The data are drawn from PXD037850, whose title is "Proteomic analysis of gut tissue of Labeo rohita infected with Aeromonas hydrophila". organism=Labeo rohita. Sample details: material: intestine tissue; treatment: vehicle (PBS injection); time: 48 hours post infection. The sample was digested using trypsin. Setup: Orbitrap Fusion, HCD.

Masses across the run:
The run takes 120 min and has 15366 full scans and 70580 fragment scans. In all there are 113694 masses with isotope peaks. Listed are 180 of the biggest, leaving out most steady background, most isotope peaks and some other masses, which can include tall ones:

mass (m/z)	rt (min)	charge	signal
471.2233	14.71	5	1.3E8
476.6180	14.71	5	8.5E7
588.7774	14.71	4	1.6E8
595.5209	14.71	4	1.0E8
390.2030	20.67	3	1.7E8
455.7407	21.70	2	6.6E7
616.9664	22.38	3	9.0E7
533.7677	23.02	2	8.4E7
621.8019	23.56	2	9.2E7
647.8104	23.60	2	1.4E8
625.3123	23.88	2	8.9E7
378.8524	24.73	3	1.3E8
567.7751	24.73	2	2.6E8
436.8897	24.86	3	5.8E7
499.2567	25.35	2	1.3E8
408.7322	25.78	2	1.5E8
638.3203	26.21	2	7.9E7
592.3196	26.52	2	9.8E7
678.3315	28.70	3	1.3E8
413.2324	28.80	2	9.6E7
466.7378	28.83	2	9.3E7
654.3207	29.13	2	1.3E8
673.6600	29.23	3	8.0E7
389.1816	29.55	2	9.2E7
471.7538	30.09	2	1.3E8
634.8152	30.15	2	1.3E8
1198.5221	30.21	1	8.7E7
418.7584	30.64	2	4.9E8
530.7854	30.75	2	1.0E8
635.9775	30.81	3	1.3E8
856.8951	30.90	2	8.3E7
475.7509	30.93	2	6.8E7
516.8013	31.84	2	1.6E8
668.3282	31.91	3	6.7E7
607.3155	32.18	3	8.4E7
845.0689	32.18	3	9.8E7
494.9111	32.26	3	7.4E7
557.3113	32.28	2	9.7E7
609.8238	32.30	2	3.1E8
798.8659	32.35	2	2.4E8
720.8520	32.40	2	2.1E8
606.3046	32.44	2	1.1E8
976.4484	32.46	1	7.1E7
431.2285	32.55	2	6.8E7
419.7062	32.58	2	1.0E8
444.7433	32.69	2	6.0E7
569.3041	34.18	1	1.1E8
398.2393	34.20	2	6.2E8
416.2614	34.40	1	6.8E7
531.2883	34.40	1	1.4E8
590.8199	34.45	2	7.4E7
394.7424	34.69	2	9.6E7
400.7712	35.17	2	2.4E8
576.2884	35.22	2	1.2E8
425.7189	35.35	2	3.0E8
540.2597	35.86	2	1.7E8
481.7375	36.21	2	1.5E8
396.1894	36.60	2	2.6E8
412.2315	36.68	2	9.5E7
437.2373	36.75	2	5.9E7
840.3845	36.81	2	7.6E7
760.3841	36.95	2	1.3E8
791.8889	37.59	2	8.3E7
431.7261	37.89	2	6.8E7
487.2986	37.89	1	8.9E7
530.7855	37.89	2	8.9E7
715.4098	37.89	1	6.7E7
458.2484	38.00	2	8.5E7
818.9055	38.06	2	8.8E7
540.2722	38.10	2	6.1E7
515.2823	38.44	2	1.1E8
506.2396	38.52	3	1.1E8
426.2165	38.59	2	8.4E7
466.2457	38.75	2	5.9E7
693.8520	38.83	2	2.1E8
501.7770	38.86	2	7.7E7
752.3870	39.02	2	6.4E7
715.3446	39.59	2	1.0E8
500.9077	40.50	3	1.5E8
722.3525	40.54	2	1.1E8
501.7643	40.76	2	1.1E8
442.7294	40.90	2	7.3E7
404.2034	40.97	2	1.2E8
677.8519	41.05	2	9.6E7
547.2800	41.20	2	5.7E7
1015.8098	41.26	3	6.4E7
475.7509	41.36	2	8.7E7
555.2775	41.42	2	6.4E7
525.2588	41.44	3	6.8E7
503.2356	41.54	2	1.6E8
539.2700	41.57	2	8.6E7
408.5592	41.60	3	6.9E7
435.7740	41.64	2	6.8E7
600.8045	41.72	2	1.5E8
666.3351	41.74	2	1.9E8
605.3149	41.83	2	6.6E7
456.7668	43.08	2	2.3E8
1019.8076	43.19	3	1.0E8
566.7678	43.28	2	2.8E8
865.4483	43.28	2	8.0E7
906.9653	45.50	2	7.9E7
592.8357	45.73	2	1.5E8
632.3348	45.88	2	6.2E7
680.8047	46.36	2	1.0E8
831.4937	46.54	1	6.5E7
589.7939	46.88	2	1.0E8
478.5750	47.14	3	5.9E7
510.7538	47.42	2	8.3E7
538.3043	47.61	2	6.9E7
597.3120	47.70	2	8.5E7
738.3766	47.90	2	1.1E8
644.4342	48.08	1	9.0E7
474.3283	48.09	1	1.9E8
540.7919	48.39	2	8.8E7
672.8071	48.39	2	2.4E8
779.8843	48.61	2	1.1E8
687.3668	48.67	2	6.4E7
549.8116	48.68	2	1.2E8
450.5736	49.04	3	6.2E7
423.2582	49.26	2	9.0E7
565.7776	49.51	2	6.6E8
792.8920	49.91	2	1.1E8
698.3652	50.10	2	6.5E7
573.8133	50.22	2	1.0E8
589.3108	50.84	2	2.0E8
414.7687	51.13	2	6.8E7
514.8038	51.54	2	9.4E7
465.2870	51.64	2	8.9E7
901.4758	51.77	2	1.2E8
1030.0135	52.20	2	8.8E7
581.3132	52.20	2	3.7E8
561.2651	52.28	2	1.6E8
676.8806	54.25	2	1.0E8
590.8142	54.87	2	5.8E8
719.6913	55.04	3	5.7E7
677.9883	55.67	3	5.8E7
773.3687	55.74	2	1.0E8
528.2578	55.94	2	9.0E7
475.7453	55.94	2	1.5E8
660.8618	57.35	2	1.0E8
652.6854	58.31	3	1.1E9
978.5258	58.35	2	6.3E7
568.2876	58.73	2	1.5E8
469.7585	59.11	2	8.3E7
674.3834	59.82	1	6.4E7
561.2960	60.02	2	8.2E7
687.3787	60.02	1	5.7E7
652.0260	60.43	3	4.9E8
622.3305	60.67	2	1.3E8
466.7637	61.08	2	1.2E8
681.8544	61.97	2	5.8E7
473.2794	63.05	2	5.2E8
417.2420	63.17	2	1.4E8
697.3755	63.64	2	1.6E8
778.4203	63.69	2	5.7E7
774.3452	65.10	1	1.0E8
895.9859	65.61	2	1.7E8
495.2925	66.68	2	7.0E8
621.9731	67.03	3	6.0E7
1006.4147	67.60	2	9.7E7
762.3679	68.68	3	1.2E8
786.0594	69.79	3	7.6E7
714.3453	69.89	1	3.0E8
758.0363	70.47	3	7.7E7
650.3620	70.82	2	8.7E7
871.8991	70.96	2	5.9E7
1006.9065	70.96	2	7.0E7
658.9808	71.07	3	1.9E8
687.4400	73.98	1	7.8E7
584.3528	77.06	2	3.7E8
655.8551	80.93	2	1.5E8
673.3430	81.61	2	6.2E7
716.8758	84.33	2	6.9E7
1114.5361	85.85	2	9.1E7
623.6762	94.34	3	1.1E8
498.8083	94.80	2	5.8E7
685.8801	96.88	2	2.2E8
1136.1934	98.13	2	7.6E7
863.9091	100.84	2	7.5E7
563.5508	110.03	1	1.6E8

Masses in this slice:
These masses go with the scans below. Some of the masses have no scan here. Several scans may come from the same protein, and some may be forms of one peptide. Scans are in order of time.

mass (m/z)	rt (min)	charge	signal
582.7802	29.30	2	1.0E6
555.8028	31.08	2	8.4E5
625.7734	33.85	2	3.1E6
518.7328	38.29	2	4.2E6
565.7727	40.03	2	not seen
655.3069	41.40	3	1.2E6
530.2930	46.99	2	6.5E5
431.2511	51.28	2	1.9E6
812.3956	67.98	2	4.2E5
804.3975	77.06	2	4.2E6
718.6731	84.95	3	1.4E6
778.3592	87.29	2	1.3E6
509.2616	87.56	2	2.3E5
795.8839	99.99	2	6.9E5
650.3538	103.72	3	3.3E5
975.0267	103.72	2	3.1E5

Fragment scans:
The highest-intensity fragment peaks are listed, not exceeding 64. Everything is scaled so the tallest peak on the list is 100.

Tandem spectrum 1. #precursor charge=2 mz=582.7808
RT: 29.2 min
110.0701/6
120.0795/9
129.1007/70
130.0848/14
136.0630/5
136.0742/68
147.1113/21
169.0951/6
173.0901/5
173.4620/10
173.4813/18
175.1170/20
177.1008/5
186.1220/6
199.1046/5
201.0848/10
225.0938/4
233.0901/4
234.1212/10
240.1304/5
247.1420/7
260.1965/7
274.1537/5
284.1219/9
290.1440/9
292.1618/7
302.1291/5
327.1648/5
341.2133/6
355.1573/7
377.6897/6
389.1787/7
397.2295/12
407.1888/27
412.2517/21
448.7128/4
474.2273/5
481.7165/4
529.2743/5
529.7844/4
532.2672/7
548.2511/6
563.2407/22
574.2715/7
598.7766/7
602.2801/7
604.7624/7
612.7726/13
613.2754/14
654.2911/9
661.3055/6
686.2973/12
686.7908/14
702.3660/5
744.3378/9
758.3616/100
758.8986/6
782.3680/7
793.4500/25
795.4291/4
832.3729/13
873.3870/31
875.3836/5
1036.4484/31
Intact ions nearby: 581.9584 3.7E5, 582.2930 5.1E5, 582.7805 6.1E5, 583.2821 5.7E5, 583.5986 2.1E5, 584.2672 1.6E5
Peaks accounted for:
136.07,imm(Y)
175.12,y1
274.15,b2-H2O
290.14,y2
292.16,b2
389.18,b3-H2O
407.19,b3
532.27,y4
661.31,y5
758.36,y6
873.39,y7
1036.45,y8
Peptide call: KYDPELEDR
Reliability: 99%
Next best: n/a
Protein: Transgelin (ROHU_005320, A0A498LHR2)

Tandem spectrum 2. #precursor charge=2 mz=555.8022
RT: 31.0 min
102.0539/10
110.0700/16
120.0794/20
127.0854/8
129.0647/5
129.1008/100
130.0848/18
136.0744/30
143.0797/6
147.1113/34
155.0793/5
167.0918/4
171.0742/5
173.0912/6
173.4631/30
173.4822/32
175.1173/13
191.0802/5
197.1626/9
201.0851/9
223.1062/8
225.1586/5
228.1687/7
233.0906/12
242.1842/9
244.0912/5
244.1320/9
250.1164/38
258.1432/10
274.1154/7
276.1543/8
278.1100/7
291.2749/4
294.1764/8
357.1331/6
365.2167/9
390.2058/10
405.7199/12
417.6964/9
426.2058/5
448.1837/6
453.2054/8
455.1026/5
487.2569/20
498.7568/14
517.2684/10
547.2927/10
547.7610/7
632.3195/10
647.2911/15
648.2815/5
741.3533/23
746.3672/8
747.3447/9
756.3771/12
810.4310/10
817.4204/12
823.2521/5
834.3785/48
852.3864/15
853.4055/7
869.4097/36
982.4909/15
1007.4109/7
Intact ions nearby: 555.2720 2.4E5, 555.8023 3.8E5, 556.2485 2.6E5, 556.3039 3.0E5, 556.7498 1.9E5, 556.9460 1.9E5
Peaks accounted for:
120.08,imm(F)
129.10,y1-H2O
130.08,y1-NH3
147.11,y1
225.16,b2-NH3
242.18,b2
294.18,y2
365.22,y3
426.21,y8-H2O++
741.35,y7
817.42,b8
852.39,y8-NH3
869.41,y8
982.49,y9
Peptide call: KIQSSAMAFK
Reliability: 99%
Next best: n/a
Protein: Transgelin (ROHU_005320, A0A498LHR2)

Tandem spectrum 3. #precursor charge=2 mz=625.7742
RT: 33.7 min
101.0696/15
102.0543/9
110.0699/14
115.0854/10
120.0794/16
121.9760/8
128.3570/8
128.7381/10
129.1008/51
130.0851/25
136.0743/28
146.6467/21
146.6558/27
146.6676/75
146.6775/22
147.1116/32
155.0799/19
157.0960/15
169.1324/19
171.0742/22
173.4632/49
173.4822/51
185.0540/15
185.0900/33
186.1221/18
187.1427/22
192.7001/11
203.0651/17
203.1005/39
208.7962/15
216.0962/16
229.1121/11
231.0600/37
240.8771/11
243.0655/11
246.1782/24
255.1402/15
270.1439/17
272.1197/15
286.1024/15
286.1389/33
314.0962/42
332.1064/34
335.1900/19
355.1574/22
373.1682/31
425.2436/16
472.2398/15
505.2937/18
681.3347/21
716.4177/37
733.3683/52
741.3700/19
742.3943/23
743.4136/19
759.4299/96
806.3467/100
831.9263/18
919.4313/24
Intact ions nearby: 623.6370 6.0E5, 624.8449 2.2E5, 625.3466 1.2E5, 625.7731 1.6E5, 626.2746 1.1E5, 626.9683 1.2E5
Peaks accounted for:
102.05,imm(E)
129.10,y1-H2O
130.09,y1-NH3
147.11,y1
203.07,a2
231.06,b2
246.18,y2
314.10,b3-H2O
332.11,b3
806.35,y7
919.43,y8
Peptide call: DDTINEDSDVK
Reliability: 99%
Next best: n/a
Protein: Cytochrome b-c1 complex subunit 7 (H4Q32_006218, A0ABQ8LQH2)

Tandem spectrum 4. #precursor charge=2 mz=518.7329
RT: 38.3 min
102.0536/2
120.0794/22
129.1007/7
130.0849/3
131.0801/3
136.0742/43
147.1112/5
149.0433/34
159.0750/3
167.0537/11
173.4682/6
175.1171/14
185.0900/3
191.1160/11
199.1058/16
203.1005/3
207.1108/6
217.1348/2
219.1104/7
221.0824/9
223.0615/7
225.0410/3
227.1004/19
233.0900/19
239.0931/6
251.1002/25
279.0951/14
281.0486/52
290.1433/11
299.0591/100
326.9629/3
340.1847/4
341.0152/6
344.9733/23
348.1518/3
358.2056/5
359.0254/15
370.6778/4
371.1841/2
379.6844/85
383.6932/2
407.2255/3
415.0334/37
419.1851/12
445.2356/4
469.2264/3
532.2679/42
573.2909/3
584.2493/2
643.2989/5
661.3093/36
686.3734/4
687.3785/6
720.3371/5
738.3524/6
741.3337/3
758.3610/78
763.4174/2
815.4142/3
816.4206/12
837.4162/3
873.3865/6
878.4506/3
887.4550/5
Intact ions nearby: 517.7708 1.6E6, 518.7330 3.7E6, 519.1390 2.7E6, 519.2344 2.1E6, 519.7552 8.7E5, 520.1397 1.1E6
Compared with scan 1, the neutral mass is about 128.10 Da lighter. Shared peaks include that scan's y1, y2, y4, y5, y6 and y7. Shifted by that mass: scan 1's b3 to 279.10 (b2 here).
Peaks accounted for:
102.05,imm(E)
136.07,imm(Y)
175.12,y1
199.11,internal-PE-CO
227.10,internal-PE
251.10,a2
279.10,b2
290.14,y2
340.18,internal-PEL
348.15,a3
370.68,y6-H2O++
379.68,y6++
419.19,y3
469.23,internal-PELE
532.27,y4
584.25,internal-PELED
643.30,y5-H2O
661.31,y5
741.33,y6-NH3
758.36,y6
873.39,y7
Peptide call: YDPELEDR
Reliability: 99%
Next best: n/a
Protein: Transgelin (ROHU_005320, A0A498LHR2)
Probably mixed in: FAELQSPNK (2+), giving y1 147.11, b2 219.11, y3 358.21, y4 445.24, y5 573.29, y6 686.37, y7 815.41

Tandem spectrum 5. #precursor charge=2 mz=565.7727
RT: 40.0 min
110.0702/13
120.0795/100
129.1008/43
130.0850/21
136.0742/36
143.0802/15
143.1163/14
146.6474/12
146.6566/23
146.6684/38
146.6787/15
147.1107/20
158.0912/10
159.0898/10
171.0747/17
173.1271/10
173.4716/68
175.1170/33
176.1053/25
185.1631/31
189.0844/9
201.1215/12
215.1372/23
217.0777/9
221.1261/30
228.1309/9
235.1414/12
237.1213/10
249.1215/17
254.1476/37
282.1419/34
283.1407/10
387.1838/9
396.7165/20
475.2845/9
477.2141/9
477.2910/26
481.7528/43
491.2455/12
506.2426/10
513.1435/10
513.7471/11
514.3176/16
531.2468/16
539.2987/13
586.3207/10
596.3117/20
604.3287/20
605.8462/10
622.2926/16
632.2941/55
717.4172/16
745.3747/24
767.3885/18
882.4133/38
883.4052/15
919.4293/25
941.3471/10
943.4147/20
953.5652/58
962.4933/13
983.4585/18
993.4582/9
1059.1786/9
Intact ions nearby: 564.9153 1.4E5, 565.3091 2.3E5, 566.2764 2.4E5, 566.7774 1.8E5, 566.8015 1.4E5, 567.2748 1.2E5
Peaks accounted for:
120.08,imm(F)
129.10,y1-H2O
130.09,y1-NH3
136.07,imm(Y)
147.11,y1
221.13,a2
249.12,b2
475.28,y4
586.32,y5-H2O
604.33,y5
767.39,y6
882.41,y7
983.46,y8
Peptide call: FTDYETQVK
Reliability: 99%
Next best: n/a
Protein: TAR DNA-binding protein 43 (ROHU_029908, A0A498LTK5)

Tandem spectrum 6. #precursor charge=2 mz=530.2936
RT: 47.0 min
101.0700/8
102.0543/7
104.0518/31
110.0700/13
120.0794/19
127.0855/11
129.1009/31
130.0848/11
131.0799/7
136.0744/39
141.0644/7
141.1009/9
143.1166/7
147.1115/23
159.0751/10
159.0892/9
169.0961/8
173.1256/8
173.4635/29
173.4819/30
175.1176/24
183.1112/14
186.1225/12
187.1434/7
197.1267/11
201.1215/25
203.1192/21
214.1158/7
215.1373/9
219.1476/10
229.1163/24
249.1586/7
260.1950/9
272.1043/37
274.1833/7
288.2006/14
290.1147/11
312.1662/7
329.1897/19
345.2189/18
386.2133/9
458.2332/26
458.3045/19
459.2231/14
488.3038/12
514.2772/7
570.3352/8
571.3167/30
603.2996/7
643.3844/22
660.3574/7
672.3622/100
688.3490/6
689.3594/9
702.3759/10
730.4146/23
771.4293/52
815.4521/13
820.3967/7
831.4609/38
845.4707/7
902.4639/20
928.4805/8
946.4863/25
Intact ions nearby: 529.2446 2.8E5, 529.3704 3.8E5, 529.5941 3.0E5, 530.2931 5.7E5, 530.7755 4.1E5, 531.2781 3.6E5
Peaks accounted for:
175.12,y1
201.12,a2
229.12,b2
274.18,y2
345.22,y3
458.30,y4
643.38,y6
730.41,y7
831.46,y8
928.48,y9-H2O
946.49,y9
Peptide call: LDTSNALAVR
Reliability: 99%
Next best: n/a
Protein: Glutamate carboxypeptidase 2 (H4Q32_013421, A0ABQ8M1E0)

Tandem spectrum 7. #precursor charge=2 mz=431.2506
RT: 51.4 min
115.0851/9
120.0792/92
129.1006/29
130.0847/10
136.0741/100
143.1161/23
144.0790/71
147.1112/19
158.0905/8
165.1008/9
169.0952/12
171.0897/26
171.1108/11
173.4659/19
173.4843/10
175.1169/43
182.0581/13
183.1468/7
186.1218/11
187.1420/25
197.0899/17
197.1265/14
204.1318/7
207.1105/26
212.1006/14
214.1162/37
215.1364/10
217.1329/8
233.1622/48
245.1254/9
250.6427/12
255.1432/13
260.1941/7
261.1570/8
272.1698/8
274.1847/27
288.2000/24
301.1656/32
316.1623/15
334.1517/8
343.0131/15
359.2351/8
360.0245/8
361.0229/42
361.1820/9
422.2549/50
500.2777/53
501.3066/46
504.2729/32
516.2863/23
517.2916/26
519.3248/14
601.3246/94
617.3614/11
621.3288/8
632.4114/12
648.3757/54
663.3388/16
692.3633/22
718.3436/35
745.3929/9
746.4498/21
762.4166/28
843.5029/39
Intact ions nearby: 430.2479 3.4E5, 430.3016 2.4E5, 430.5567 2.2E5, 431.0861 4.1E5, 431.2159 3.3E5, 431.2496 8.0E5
Peaks accounted for:
120.08,imm(F)
158.09,y1-NH3
175.12,y1
186.12,a2
197.09,b2-NH3
214.12,b2
288.20,y2
359.24,y3
361.18,b3
501.31,y5
648.38,y6
745.39,y7-NH3
762.42,y7
Peptide call: VNFAAAIR
Reliability: 99%
Next best: n/a
Protein: NADH dehydrogenase [ubiquinone] 1 beta subcomplex subunit 1 (H4Q32_015180, A0ABQ8LNR1)

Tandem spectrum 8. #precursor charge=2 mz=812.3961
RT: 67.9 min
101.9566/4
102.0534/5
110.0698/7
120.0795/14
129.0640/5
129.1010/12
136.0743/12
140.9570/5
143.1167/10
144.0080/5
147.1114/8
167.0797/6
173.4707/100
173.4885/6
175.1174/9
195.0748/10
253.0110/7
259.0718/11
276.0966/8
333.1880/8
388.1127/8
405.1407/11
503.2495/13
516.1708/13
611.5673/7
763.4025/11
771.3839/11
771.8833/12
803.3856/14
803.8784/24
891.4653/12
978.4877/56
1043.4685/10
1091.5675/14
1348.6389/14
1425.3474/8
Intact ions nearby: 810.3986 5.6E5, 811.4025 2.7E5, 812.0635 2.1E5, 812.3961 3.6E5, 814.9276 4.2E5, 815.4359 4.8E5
Peaks accounted for:
102.05,imm(E)
120.08,imm(F)
129.06,internal-GA
175.12,y1
259.07,b2-NH3
276.10,b2
388.11,b3-NH3
405.14,b3
503.25,y5
516.17,b4-NH3
763.40,y7
803.39,prec-H2O++
803.88,prec-NH3++
891.47,y8
978.49,y9
1091.57,y10
Peptide call: QM[Oxidation]EQISQFLGAAER
Reliability: 99%
Next best: n/a
Protein: Transgelin (ROHU_005320, A0A498LHR2)

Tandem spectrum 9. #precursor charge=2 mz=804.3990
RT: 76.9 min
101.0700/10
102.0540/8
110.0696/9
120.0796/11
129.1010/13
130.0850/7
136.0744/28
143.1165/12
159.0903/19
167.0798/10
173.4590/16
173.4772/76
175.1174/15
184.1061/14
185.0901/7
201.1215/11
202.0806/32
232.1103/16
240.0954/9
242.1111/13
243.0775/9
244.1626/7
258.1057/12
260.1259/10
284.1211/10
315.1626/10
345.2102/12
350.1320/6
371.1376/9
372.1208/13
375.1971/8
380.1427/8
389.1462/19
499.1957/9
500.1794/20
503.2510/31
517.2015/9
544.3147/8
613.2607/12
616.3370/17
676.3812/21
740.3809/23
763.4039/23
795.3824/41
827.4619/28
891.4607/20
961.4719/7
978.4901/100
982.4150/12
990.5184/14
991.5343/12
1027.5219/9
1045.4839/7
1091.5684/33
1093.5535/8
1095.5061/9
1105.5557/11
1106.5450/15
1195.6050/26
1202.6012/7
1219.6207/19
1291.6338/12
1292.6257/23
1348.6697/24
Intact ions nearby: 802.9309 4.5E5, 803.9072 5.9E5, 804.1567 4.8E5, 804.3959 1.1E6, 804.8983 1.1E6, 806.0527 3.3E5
Relative to scan 8, this peptide measures about 15.99 Da lighter. Recurring here: scan 8's y1, y5, y7, y8, y9 and y10. Shifted by that mass: scan 8's b3 to 389.15.
Peaks accounted for:
101.07,a1
102.05,imm(E)
120.08,imm(F)
175.12,y1
201.12,internal-IS
232.11,a2
240.10,internal-EQ-H2O
243.08,b2-NH3
258.11,internal-EQ
371.14,b3-H2O
372.12,b3-NH3
375.20,y3
389.15,b3
499.20,b4-H2O
500.18,b4-NH3
503.25,y5
517.20,b4
613.26,b5-NH3
616.34,y6
763.40,y7
795.38,prec-H2O++
891.46,y8
961.47,y9-NH3
978.49,y9
1091.57,y10
1202.60,y11-NH3
1219.62,y11
1348.67,y12
Peptide call: QMEQISQFLGAAER
Reliability: 99%
Next best: n/a
Protein: Transgelin (ROHU_005320, A0A498LHR2)

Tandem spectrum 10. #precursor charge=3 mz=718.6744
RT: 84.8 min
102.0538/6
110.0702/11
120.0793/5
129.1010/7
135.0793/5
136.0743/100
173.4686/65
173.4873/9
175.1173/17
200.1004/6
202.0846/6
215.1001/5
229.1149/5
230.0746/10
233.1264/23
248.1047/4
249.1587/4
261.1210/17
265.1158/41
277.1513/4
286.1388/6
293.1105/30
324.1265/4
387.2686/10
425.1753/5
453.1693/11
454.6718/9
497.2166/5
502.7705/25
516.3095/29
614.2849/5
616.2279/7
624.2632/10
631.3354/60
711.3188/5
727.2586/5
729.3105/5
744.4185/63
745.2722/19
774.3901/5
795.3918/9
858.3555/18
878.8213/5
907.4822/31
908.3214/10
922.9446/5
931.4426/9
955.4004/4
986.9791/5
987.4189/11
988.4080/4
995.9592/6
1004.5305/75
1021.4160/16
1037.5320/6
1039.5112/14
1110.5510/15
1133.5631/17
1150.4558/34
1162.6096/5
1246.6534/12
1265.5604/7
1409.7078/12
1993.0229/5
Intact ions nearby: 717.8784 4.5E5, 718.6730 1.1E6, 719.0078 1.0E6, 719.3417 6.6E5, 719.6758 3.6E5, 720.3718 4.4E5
Peaks accounted for:
102.05,imm(E)
110.07,imm(H)
136.07,imm(Y)
175.12,y1
229.11,internal-LD
233.13,internal-PY-CO
249.16,internal-YL-CO
261.12,internal-PY
265.12,a2
277.15,internal-YL
293.11,b2
324.13,internal-DAH
387.27,y3
453.17,internal-EDAH
454.67,b7++
502.77,y8++
516.31,y4
624.26,b10++
631.34,y5
727.26,b6-H2O
744.42,y6
745.27,b6
907.48,y7
931.44,y15++
995.96,y16++
1004.53,y8
1021.42,b8
1133.56,y9
1150.46,b9
1246.65,y10
1409.71,y11
Peptide call: YEEDAHYLEPYLDEVIR
Reliability: 99%
Next best: n/a
Protein: Cytochrome b-c1 complex subunit 7 (H4Q32_006218, A0ABQ8LQH2)

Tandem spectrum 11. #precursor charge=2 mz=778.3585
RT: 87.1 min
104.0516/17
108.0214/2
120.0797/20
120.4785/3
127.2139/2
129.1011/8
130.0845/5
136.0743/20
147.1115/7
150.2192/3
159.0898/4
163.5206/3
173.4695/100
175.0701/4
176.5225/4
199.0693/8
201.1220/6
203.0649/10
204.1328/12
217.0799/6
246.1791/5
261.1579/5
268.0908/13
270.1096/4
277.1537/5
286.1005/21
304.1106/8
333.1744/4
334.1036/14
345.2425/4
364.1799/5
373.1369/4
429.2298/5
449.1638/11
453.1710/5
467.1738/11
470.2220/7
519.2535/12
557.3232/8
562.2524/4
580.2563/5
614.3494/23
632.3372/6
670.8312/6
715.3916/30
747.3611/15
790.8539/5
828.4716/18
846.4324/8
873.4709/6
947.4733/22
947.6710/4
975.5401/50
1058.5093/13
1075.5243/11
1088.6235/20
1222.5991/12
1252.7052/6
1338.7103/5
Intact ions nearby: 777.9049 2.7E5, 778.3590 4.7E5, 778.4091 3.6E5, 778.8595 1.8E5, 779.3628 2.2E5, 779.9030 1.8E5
Peaks accounted for:
104.05,imm(M)
120.08,imm(F)
129.10,y1-H2O
130.08,y1-NH3
147.11,y1
159.09,imm(W)
175.07,a2
203.06,b2
204.13,y2
333.17,y3
334.10,b3
429.23,internal-TVDL
519.25,y4
632.34,y5
747.36,y6
846.43,y7
947.47,y8
1058.51,y9-NH3
1075.52,y9
1222.60,y10
Peptide call: SDMFQTVDLWEGK
Reliability: 99%
Next best: n/a
Protein: Transgelin (ROHU_005320, A0A498LHR2)
Probably mixed in: DTSYLFITGPDVVK (2+), giving b2 217.08, y2 246.18, b3 304.11, b4 467.17, y5 557.32, b5 580.26, y6 614.35, y7 715.39, y8 828.47, y9 975.54, y10 1088.62

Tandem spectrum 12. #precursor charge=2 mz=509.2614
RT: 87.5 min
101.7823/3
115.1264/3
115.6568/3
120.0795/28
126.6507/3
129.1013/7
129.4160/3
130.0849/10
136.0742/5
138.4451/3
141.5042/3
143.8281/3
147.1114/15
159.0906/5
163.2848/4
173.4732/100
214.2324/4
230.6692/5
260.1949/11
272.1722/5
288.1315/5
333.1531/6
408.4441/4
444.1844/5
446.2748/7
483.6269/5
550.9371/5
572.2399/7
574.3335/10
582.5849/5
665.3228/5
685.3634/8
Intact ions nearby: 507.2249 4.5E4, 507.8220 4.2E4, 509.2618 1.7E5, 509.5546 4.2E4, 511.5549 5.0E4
Peaks accounted for:
120.08,imm(F)
129.10,y1-H2O
130.08,y1-NH3
147.11,y1
159.09,imm(W)
260.19,y2
288.13,a3
333.15,internal-GFQ
444.18,b4
446.27,y3
572.24,b5
574.33,y4
685.36,y5-NH3
Peptide call: [Gln->pyro-Glu]-QGFQQWLK
Reliability: 98%
Next best: n/a
Protein: Transgelin (ROHU_005320, A0A498LHR2)

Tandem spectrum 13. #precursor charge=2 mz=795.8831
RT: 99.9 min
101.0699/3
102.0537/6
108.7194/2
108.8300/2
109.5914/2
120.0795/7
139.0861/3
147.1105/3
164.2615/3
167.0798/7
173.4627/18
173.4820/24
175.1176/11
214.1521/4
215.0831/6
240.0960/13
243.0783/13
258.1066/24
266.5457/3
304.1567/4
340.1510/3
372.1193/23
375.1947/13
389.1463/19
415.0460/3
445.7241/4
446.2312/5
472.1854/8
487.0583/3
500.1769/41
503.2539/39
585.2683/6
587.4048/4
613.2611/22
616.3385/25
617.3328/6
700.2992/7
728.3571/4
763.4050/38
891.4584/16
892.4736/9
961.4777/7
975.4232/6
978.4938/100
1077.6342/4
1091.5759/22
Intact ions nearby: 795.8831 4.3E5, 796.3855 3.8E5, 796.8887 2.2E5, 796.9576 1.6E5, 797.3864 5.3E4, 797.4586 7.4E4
Against scan 9, this peptide measures about 17.03 Da lighter. Shared peaks include that scan's y1, y3, y5, y6, y7, y8, y9 and y10. Moved by the same mass: scan 9's b3 to 372.12, b4 to 500.18.
Peaks accounted for:
101.07,imm(Q)
102.05,imm(E)
120.08,imm(F)
175.12,y1
215.08,a2
240.10,internal-EQ-H2O
243.08,b2
258.11,internal-EQ
304.16,y2
372.12,b3
375.19,y3
389.15,internal-MEQ
446.23,y4
472.19,a4
500.18,b4
503.25,y5
585.27,a5
613.26,b5
616.34,y6
763.41,y7
891.46,y8
975.42,b8
978.49,y9
1091.58,y10
Peptide call: [Gln->pyro-Glu]-QMEQISQFLGAAER
Reliability: 99%
Next best: n/a
Protein: Transgelin (ROHU_005320, A0A498LHR2)

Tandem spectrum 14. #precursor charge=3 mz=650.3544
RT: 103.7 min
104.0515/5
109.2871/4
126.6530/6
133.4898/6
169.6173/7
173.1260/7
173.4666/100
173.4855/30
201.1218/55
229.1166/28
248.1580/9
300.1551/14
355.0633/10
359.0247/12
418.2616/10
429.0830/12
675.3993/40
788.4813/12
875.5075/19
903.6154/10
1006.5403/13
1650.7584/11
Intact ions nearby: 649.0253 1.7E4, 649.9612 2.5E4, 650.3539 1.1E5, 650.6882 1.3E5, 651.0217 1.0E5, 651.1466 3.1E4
Peaks accounted for:
104.05,imm(M)
201.12,a2
229.12,b2
248.16,y2
300.16,b3
418.26,y4
675.40,y7
788.48,y8
875.51,y9
1006.54,y10
Peptide call: DLAAVQMTLMSLGSLAVTK
Reliability: 90%
Next best: n/a
Protein: Transgelin (ROHU_005320, A0A498LHR2)

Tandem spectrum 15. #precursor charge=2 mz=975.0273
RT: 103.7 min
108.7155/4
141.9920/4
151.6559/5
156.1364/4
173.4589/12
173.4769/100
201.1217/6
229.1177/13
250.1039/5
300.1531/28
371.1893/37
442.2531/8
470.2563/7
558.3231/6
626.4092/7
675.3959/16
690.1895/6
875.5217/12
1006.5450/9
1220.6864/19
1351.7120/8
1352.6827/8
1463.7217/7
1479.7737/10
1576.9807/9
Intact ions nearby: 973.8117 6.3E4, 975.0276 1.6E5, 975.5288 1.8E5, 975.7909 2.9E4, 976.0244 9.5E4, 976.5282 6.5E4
Same neutral mass as scan 14, in a different charge state and at about the same time. Recurring here: scan 14's b2, b3, y7, y9 and y10.
Peaks accounted for:
201.12,a2
229.12,b2
300.15,b3
371.19,b4
470.26,b5
675.40,y7
875.52,y9
1006.55,y10
1220.69,y12
1351.71,y13
1479.77,y14
Peptide call: DLAAVQMTLMSLGSLAVTK
Reliability: 99%
Next best: n/a
Protein: Transgelin (ROHU_005320, A0A498LHR2)

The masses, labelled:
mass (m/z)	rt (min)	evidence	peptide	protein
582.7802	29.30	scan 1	KYDPELEDR	Transgelin (A0A498LHR2)
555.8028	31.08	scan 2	KIQSSAMAFK	Transgelin (A0A498LHR2)
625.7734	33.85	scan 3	DDTINEDSDVK	Cytochrome b-c1 complex subunit 7 (A0ABQ8LQH2)
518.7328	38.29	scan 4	YDPELEDR	Transgelin (A0A498LHR2)
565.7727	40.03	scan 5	FTDYETQVK	TAR DNA-binding protein 43 (A0A498LTK5)
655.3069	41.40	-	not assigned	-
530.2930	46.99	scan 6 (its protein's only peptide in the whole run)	LDTSNALAVR	Glutamate carboxypeptidase 2 (A0ABQ8M1E0) (rests on one peptide)
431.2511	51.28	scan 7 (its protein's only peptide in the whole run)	VNFAAAIR	NADH dehydrogenase [ubiquinone] 1 beta subcomplex subunit 1 (A0ABQ8LNR1) (rests on one peptide)
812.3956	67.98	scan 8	QM[Oxidation]EQISQFLGAAER	Transgelin (A0A498LHR2)
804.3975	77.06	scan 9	QMEQISQFLGAAER	Transgelin (A0A498LHR2)
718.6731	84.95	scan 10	YEEDAHYLEPYLDEVIR	Cytochrome b-c1 complex subunit 7 (A0ABQ8LQH2)
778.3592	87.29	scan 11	SDMFQTVDLWEGK	Transgelin (A0A498LHR2)
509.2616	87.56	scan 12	[Gln->pyro-Glu]-QGFQQWLK	Transgelin (A0A498LHR2)
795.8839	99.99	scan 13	[Gln->pyro-Glu]-QMEQISQFLGAAER	Transgelin (A0A498LHR2)
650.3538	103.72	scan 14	DLAAVQMTLMSLGSLAVTK	Transgelin (A0A498LHR2)
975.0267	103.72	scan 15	DLAAVQMTLMSLGSLAVTK	Transgelin (A0A498LHR2)

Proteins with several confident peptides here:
- Scans 1, 2, 4, 8, 9, 11, 12, 13, 14 and 15: 7 peptides of Transgelin (ROHU_005320, A0A498LHR2). These scans cover residues 21-29, 50-57, 78-101 and 107-138 of its 201 residues.
- Scans 3 and 10: 2 peptides of Cytochrome b-c1 complex subunit 7 (H4Q32_006218, A0ABQ8LQH2). These scans cover residues 34-44 and 83-99 of its 110 residues.